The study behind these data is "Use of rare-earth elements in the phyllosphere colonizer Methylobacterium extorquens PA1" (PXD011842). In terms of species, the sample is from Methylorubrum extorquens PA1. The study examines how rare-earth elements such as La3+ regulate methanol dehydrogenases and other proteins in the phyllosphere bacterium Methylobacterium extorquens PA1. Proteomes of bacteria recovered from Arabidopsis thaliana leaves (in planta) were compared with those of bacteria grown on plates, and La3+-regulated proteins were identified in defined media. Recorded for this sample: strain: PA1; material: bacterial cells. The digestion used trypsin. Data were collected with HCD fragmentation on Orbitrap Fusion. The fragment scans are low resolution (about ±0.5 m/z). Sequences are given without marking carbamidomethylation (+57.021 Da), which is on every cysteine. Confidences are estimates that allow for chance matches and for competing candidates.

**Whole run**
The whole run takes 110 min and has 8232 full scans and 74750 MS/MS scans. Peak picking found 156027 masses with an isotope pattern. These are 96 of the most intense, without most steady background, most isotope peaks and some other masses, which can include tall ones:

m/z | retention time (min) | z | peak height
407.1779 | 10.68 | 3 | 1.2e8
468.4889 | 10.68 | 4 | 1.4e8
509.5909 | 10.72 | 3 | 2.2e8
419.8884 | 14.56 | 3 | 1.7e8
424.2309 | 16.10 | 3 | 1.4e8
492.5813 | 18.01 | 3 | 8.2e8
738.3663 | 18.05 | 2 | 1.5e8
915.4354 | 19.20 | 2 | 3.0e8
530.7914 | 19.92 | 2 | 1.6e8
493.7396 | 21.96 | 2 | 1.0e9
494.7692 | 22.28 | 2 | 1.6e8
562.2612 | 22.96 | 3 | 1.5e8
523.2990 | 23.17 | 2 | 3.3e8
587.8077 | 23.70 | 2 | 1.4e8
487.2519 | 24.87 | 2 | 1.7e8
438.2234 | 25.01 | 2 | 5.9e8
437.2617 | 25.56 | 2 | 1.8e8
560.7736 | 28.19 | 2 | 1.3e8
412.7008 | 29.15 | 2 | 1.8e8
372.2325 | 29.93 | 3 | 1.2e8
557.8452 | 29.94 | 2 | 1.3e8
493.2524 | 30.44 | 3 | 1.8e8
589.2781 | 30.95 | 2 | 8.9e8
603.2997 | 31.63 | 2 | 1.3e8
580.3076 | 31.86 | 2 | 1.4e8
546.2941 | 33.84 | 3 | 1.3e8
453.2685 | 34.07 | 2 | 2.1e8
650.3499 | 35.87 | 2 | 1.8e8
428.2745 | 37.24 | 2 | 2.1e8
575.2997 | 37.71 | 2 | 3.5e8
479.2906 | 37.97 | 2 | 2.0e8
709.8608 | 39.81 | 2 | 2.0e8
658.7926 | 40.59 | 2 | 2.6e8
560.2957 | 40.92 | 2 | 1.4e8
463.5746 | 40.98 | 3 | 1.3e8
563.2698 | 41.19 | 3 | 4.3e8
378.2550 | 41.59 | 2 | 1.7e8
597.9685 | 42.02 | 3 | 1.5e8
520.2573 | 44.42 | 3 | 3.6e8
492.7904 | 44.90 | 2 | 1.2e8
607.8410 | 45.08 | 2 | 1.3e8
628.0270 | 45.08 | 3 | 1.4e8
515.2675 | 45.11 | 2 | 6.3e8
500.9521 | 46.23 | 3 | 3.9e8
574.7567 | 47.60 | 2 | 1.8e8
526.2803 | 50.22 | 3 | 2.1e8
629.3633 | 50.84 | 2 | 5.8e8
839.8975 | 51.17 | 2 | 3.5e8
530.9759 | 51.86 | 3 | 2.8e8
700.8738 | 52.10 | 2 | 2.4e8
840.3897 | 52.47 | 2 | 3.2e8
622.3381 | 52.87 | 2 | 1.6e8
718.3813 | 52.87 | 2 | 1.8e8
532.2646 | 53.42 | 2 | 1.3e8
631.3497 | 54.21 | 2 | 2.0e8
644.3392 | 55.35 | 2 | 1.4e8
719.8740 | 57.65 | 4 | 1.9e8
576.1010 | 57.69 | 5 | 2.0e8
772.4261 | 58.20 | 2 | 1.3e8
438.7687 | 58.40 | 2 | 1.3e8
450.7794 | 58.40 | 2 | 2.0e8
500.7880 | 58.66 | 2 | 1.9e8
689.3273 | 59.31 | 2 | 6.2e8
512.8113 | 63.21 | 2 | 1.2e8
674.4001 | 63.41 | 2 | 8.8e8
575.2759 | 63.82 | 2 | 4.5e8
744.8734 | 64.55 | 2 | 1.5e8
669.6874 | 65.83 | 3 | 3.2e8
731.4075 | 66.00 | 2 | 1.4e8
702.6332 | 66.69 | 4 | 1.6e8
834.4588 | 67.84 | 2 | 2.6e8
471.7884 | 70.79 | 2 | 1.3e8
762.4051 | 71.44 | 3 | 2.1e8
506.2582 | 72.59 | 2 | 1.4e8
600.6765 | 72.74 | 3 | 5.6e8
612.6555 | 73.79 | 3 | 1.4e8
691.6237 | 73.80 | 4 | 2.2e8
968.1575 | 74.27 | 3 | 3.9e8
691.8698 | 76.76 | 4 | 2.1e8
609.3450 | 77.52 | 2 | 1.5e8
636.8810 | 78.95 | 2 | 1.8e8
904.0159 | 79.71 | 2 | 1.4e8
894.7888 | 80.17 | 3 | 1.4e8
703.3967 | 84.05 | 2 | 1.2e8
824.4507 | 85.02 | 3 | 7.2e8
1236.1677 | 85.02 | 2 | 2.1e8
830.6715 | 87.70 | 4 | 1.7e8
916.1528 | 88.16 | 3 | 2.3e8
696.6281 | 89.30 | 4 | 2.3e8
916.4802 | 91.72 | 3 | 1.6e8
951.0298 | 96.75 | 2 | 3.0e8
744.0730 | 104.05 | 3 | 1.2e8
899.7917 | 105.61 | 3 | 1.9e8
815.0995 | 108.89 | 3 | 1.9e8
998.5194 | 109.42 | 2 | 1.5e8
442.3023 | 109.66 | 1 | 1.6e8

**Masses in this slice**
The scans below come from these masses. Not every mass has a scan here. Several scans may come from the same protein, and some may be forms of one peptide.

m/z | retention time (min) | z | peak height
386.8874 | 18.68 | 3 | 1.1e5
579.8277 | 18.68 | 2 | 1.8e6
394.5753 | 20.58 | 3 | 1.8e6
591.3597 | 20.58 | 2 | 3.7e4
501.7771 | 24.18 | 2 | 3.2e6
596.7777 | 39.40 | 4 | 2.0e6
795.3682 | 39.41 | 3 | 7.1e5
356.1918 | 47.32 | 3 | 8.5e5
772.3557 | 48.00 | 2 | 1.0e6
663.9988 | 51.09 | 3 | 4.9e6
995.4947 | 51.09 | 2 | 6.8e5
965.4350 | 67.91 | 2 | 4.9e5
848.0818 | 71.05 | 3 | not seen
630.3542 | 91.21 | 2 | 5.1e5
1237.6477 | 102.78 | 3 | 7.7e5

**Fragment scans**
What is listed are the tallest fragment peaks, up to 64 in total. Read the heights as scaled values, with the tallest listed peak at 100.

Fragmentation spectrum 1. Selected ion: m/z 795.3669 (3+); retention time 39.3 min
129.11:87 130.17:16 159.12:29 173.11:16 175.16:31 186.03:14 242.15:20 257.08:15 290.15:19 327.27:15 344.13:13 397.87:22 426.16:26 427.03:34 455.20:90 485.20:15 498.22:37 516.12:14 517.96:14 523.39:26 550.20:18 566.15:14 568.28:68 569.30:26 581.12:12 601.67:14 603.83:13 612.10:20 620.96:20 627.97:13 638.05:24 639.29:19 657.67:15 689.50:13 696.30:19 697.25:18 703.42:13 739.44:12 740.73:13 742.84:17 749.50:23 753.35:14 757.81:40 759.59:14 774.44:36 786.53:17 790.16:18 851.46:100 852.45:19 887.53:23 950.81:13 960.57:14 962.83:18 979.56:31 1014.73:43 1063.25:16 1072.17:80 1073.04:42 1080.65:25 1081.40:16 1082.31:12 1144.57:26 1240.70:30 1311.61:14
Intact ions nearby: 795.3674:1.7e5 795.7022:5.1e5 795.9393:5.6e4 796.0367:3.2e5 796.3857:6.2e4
Likeliest peptide: IKDGACEIWACTQGPQAAHDR (99%)
From: Xanthine dehydrogenase family protein molybdopterin-binding subunit (KEC54_26000, A0AAX3WDQ1, Methylorubrum extorquens)
What each peak is: y8 (851.46); y19++ (1072.17); y18++ (1014.73); y20+++ (757.81); y4 (498.22); b7 (774.44); y3 (427.03); y1 (175.16); y9 or b18++ (979.56); y11 (1240.70); W immonium (159.12); b10 (1144.57); y10 (1080.65); y13++ (749.50); b8 (887.53); y7++ (397.87); y11++ (620.96); b2 (242.15); y8 M+1 (852.45); y2 (290.15); b5 (485.20); y12 (1311.61); y16++ (950.81); b12++ (703.42)

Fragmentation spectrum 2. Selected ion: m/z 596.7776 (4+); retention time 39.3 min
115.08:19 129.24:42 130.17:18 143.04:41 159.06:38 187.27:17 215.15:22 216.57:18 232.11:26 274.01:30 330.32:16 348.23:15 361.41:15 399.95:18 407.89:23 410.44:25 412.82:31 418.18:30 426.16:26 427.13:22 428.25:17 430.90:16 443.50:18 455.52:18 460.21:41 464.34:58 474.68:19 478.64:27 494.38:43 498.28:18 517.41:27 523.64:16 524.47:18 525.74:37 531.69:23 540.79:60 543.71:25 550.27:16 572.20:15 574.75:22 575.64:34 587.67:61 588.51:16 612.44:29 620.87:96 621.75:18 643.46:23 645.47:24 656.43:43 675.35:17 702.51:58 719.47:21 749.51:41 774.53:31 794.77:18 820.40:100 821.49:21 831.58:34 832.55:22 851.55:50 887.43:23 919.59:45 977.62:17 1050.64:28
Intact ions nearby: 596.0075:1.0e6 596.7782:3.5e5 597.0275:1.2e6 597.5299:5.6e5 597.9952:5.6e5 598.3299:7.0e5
The same neutral mass as scan 1, at another charge and at about the same time. Shared peaks include scan 1's b7, b8, y4, y8, y11++ and y13++.
Likeliest peptide: IKDGACEIWACTQGPQAAHDR (99%)
From: Xanthine dehydrogenase family protein molybdopterin-binding subunit (KEC54_26000, A0AAX3WDQ1, Methylorubrum extorquens)
What each peak is: y11++ (620.87); y10++ (540.79); y8 (851.55); y12++ (656.43); y13++ (749.51); W immonium (159.06); b7 (774.53); y8++ (426.16); b6 (645.47); b8 (887.43); y4 (498.28)

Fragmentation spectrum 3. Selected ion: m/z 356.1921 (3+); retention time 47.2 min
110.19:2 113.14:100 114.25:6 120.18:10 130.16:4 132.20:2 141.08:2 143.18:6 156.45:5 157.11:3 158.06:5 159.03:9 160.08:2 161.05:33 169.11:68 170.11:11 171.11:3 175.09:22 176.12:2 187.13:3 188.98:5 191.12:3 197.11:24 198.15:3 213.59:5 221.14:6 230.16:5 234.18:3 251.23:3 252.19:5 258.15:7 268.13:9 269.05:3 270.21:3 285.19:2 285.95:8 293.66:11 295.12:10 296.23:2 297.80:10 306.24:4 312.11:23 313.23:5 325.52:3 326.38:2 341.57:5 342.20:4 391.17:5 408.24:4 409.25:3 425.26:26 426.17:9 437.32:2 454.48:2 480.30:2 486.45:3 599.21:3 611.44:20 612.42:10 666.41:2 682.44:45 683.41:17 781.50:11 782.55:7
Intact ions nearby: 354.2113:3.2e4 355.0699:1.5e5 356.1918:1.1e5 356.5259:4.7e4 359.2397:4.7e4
Likeliest peptide: GMPVAWLHR (99%)
From: Xanthine dehydrogenase family protein molybdopterin-binding subunit (KEC54_26000, A0AAX3WDQ1, Methylorubrum extorquens)
What each peak is: y5 (682.44); a2 (161.05); y3 (425.26); y2 (312.11); y1 (175.09); y4 (611.44); y5 M+1 (683.41); y7+++ (293.66); y6 (781.50); y4 M+1 (612.42); y2-NH3 (295.12); b3-H2O (268.13); y3 M+1 (426.17); W immonium (159.03); b3 (285.95); y6 M+1 (782.55); a3 (258.15); b2 (188.98); y4++ (306.24); H immonium (110.19)

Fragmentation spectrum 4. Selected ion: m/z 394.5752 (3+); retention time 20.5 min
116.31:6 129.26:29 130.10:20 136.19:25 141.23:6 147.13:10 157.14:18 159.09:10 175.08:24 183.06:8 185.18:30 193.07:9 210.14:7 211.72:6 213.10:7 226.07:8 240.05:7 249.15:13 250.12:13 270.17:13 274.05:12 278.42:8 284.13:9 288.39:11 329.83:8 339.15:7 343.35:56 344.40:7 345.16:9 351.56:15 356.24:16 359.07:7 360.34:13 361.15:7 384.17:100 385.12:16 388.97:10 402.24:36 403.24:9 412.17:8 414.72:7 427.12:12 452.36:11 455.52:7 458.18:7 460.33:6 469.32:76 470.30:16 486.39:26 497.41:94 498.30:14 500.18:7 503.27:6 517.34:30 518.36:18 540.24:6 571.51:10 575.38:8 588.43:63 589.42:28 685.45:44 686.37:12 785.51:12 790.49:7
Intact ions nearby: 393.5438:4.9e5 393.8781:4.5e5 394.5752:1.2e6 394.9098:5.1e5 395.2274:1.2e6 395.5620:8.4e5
Likeliest peptide: RLNLPADKVR (99%)
From: Xanthine dehydrogenase family protein molybdopterin-binding subunit (KEC54_26000, A0AAX3WDQ1, Methylorubrum extorquens)
What each peak is: b3 (384.17); b4 (497.41); y5 (588.43); y6++ (343.35); y6 (685.45); y3 (402.24); y4 (517.34); y5 M+1 (589.42); y1 (175.08); y1-H2O (157.14); a3 (356.24); b3 M+1 (385.12); b4 M+1 (498.30); b4++ (249.15); b2 (270.17); y6 M+1 (686.37); y2 (274.05); p-H2O+++ (388.97); y3 M+1 (403.24)

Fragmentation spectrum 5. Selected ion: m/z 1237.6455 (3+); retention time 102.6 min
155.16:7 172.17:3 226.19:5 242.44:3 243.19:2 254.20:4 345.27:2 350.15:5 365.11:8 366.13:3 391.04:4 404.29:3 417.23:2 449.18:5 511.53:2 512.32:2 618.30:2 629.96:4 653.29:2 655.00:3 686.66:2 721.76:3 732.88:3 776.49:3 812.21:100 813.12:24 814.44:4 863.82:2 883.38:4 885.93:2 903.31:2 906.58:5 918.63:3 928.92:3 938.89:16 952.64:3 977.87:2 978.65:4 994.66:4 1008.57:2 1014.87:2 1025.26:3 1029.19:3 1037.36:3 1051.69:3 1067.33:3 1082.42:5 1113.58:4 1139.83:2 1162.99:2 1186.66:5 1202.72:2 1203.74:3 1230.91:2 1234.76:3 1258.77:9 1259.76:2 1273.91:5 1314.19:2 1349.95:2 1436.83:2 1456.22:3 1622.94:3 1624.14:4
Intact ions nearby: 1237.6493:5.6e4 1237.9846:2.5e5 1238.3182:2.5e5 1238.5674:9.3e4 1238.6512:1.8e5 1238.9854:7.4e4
Likeliest peptide: VHLVPSNNYDSPLGGVGEPGVPPVAPAIANAVFAATGR (90%)
From: Xanthine dehydrogenase family protein molybdopterin-binding subunit (KEC54_26000, A0AAX3WDQ1, Methylorubrum extorquens)
What each peak is: y17++ (812.21); y20++ (938.89); y13 (1258.77); b3 (350.15); y9 (906.58); b4 (449.18); y17 M+1 (1624.14); y13++ (629.96); y17 (1622.94); y4 (404.29); b18++ (918.63); y13 M+1 (1259.76); b13 (1436.83)

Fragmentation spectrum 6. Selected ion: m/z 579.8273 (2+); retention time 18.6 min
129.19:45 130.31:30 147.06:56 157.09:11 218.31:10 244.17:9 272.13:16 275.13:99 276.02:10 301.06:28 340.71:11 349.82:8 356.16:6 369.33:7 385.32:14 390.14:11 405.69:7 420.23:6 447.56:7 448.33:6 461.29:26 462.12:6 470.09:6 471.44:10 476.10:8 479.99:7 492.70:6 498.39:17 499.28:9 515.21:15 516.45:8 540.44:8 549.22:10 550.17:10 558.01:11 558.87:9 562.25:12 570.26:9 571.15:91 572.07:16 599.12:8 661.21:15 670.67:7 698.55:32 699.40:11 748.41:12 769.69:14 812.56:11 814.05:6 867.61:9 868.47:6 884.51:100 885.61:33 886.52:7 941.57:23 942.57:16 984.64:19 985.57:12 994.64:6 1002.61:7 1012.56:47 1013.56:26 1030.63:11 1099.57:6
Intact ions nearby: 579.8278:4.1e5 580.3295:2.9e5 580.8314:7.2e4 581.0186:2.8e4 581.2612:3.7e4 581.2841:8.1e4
Likeliest peptide: RVIETVADGAK (99%)
From: Xanthine dehydrogenase family protein molybdopterin-binding subunit (KEC54_26000, A0AAX3WDQ1, Methylorubrum extorquens)
What each peak is: b8 (884.51); y3 (275.13); p-H2O++ (571.15); y1 (147.06); b10 (1012.56); a1 (129.19); b8 M+1 (885.61); b6 (698.55); b10 M+1 (1013.56); y5 (461.29); b9 (941.57); y10-H2O or a10 (984.64); b4 (498.39); b9 M+1 (942.57); y7 (661.21); b7++ (385.32); y4 (390.14); b6 M+1 (699.40); b9++ (471.44); y2 (218.31); b8-NH3 (867.61); b6++ (349.82); b3 (369.33); y10 (1002.61); y5 M+1 (462.12); b8-NH3 M+1 (868.47); b10-H2O (994.64)

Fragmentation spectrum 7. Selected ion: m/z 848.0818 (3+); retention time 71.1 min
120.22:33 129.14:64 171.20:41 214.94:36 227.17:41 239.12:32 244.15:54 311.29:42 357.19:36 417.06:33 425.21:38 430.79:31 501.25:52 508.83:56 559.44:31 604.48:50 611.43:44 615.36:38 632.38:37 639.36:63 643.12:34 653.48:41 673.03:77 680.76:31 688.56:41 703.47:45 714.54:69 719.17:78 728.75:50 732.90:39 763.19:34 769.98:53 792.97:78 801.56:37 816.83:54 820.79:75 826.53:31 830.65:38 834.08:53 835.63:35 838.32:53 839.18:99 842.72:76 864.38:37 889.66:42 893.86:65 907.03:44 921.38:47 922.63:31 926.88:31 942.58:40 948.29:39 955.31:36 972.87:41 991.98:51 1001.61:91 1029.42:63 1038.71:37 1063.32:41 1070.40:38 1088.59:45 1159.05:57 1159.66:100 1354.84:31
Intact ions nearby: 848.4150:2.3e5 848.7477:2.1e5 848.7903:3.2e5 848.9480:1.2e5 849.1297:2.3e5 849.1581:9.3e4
Likeliest peptide: (+43.01)-EALKITWDDGPNASYDTTAFRK (75%)
From: Xanthine dehydrogenase family protein molybdopterin-binding subunit (KEC54_26000, A0AAX3WDQ1, Methylorubrum extorquens), if the peptide is right
What each peak is: y10 (1159.66); y8 (1001.61); y13++ (714.54); y1-H2O (129.14); y18++ (1029.42); b2 (244.15); y7 (838.32); y9 (1088.59); y17++ (972.87); b3 (357.19); F immonium (120.22); y16++ (922.63)

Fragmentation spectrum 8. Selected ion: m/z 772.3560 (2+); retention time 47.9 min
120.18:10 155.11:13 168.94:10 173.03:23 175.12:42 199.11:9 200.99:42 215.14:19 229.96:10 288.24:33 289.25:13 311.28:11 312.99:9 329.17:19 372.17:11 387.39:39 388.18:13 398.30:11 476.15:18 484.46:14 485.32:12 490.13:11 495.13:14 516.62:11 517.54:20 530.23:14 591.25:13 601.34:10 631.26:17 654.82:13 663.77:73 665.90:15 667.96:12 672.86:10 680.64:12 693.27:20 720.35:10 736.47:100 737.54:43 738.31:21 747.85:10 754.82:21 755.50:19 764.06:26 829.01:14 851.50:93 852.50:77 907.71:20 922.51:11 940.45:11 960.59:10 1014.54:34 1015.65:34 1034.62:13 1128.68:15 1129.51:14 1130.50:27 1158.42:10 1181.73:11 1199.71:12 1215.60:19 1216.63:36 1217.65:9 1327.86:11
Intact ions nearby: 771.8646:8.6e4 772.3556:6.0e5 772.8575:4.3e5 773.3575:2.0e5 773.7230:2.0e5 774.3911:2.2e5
Likeliest peptide: AEQSNYDGYEVLR (99%)
From: Xanthine dehydrogenase family protein molybdopterin-binding subunit (KEC54_26000, A0AAX3WDQ1, Methylorubrum extorquens)
What each peak is: y6 (736.47); y7 (851.50); y6 M+1 (737.54); b2 (200.99); y1 (175.12); y3 (387.39); y8 (1014.54); y2 (288.24); a2 (173.03); b6 (693.27); b3 (329.17); y10 (1215.60); y9 (1128.68); b5 (530.23)

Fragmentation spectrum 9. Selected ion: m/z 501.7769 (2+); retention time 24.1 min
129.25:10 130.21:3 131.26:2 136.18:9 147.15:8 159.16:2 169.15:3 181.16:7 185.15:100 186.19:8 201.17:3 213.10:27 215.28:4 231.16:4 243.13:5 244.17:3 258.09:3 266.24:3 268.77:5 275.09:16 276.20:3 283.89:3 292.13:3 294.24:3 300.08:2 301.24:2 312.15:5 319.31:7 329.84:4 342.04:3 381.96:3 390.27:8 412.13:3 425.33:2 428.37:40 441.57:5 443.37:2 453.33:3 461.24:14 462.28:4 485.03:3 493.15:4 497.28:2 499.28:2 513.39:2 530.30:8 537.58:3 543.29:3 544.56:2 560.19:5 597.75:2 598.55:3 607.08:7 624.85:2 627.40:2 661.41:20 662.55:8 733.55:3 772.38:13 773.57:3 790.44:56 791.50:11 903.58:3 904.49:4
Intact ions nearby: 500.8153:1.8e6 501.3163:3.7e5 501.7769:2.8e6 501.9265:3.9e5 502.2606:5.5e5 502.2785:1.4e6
Compared with scan 6, this peptide measures about 156.10 Da lighter. Recurring here: that scan's y1, y3, y4, y5 and y7. Moved by the same mass: that scan's b3 to 213.10 (b2 here).
Likeliest peptide: VIETVADGAK (99%)
From: Xanthine dehydrogenase family protein molybdopterin-binding subunit (KEC54_26000, A0AAX3WDQ1, Methylorubrum extorquens)
What each peak is: a2 (185.15); y8 (790.44); b2 (213.10); y7 (661.41); y3 (275.09); y5 (461.24); y8-H2O (772.38); y8 M+1 (791.50); y1-H2O or y3-H2O++ (129.25); y7 M+1 (662.55); y4 (390.27); y1 (147.15); y5 M+1 (462.28); y8-H2O M+1 (773.57); y9 (903.58); y2-NH3 (201.17); y6-NH3 (543.29); b4-H2O (425.33)

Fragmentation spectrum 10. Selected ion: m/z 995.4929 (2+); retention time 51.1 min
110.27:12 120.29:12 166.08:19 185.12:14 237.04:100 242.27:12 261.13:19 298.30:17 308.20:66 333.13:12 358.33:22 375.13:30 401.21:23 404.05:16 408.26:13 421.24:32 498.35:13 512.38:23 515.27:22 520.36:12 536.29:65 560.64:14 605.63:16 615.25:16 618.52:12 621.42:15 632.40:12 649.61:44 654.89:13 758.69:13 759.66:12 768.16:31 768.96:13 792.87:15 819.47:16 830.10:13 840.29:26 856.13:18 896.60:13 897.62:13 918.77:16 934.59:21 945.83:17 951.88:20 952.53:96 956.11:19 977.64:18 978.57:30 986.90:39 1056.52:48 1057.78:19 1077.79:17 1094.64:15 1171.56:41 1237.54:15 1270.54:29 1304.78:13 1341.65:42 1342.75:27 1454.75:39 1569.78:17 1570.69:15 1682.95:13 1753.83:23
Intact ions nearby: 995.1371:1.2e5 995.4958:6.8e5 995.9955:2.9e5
Likeliest peptide: VHAIDIAVDCGPQVNPER (99%)
From: Xanthine dehydrogenase family protein molybdopterin-binding subunit (KEC54_26000, A0AAX3WDQ1, Methylorubrum extorquens)
What each peak is: b2 (237.04); b3 (308.20); b5 (536.29); y9 (1056.52); y12 (1341.65); y10 (1171.56); y13 (1454.75); p-H2O++ (986.90); b4 (421.24); y11 (1270.54); y12 M+1 (1342.75); y16 (1753.83); y3 (401.21); y4 (515.27); b9 (934.59); y14 (1569.78); b8 (819.47); a6 (621.42); y14 M+1 (1570.69); b10 (1094.64); y8 (896.60); y15 (1682.95); b6-NH3 (632.40)

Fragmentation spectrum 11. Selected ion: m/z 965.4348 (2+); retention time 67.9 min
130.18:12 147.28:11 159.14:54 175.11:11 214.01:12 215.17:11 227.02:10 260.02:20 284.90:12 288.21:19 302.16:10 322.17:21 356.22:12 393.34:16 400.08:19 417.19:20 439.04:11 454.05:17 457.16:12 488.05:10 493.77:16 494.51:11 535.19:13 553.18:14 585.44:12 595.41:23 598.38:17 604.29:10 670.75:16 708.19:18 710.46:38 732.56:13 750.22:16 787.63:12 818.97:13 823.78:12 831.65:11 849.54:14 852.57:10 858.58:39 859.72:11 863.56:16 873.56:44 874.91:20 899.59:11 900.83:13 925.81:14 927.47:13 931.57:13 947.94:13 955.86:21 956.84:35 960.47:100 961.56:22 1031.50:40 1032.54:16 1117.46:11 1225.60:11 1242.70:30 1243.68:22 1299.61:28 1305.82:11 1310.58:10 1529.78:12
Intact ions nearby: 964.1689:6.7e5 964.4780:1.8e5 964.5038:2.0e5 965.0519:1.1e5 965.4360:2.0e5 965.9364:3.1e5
Likeliest peptide: ITWDDGPNASYDTTAFR (99%)
From: Xanthine dehydrogenase family protein molybdopterin-binding subunit (KEC54_26000, A0AAX3WDQ1, Methylorubrum extorquens)
What each peak is: y8 (960.47); W immonium (159.14); y7 (873.56); y9 (1031.50); y15++ (858.58); y6 (710.46); p-H2O++ (956.84); y11 (1242.70); y12 (1299.61); y5 (595.41); y8 M+1 (961.56); y11 M+1 (1243.68); y2 (322.17); y13++ (708.19); y3 (393.34); y9 M+1 (1032.54); y14 (1529.78); y11-NH3 (1225.60); b8 (899.59); y1 (175.11); y4 (494.51)

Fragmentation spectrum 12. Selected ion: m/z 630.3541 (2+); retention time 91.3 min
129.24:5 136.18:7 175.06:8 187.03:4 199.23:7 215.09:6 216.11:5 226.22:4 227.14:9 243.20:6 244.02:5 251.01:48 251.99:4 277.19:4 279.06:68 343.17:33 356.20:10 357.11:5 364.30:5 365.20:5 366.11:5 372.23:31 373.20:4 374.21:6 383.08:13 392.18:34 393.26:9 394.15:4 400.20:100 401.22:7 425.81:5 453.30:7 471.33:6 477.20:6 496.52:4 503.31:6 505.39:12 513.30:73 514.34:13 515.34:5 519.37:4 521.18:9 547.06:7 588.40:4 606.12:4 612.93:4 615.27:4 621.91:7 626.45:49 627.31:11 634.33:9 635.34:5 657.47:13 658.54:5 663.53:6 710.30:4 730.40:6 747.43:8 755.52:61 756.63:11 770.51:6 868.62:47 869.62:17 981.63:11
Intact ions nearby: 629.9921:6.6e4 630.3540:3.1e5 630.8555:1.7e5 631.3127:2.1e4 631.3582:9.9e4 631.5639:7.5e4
Likeliest peptide: DYLLELIGPAR (99%)
From: Xanthine dehydrogenase family protein molybdopterin-binding subunit (KEC54_26000, A0AAX3WDQ1, Methylorubrum extorquens)
What each peak is: y4 (400.20); y5 (513.30); b2 (279.06); y7 (755.52); y6 (626.45); a2 (251.01); y8 (868.62); b3 (392.18); y3 (343.17); y8 M+1 (869.62); y5 M+1 (514.34); b4 (505.39); y6 M+1 (627.31); y7 M+1 (756.63); y9 (981.63); b3 M+1 (393.26); b5 (634.33); y1 (175.06); b6 (747.43); y4 M+1 (401.22); Y immonium (136.18); a4 (477.20); b3-H2O (374.21); a3 (364.30); b5 M+1 (635.34)

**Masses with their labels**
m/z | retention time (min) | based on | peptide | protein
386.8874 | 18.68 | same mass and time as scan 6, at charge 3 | RVIETVADGAK | Xanthine dehydrogenase family protein molybdopterin-binding subunit (A0AAX3WDQ1)
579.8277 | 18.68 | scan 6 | RVIETVADGAK | Xanthine dehydrogenase family protein molybdopterin-binding subunit (A0AAX3WDQ1)
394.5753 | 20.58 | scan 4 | RLNLPADKVR | Xanthine dehydrogenase family protein molybdopterin-binding subunit (A0AAX3WDQ1)
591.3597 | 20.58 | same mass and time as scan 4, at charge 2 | RLNLPADKVR | Xanthine dehydrogenase family protein molybdopterin-binding subunit (A0AAX3WDQ1)
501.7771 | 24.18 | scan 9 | VIETVADGAK | Xanthine dehydrogenase family protein molybdopterin-binding subunit (A0AAX3WDQ1)
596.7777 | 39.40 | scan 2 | IKDGACEIWACTQGPQAAHDR | Xanthine dehydrogenase family protein molybdopterin-binding subunit (A0AAX3WDQ1)
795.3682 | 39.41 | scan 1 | IKDGACEIWACTQGPQAAHDR | Xanthine dehydrogenase family protein molybdopterin-binding subunit (A0AAX3WDQ1)
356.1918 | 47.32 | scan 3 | GMPVAWLHR | Xanthine dehydrogenase family protein molybdopterin-binding subunit (A0AAX3WDQ1)
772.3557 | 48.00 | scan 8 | AEQSNYDGYEVLR | Xanthine dehydrogenase family protein molybdopterin-binding subunit (A0AAX3WDQ1)
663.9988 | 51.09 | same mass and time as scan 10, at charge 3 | VHAIDIAVDCGPQVNPER | Xanthine dehydrogenase family protein molybdopterin-binding subunit (A0AAX3WDQ1)
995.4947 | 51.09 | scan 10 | VHAIDIAVDCGPQVNPER | Xanthine dehydrogenase family protein molybdopterin-binding subunit (A0AAX3WDQ1)
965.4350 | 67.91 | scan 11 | ITWDDGPNASYDTTAFR | Xanthine dehydrogenase family protein molybdopterin-binding subunit (A0AAX3WDQ1)
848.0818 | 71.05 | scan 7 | (+43.01)-EALKITWDDGPNASYDTTAFRK (uncertain) | Xanthine dehydrogenase family protein molybdopterin-binding subunit (A0AAX3WDQ1), if the peptide is right
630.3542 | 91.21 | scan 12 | DYLLELIGPAR | Xanthine dehydrogenase family protein molybdopterin-binding subunit (A0AAX3WDQ1)
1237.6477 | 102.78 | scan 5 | VHLVPSNNYDSPLGGVGEPGVPPVAPAIANAVFAATGR | Xanthine dehydrogenase family protein molybdopterin-binding subunit (A0AAX3WDQ1)

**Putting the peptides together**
- Scans 1, 2, 3, 4, 5, 6, 8, 9, 10, 11 and 12: 10 peptides of Xanthine dehydrogenase family protein molybdopterin-binding subunit (KEC54_26000, A0AAX3WDQ1, Methylorubrum extorquens). These scans cover residues 321-337, 391-411, 415-424, 489-497, 578-588, 617-627, 666-683, 711-723 and 733-770 of its 783 residues. Scan 7 may belong here too.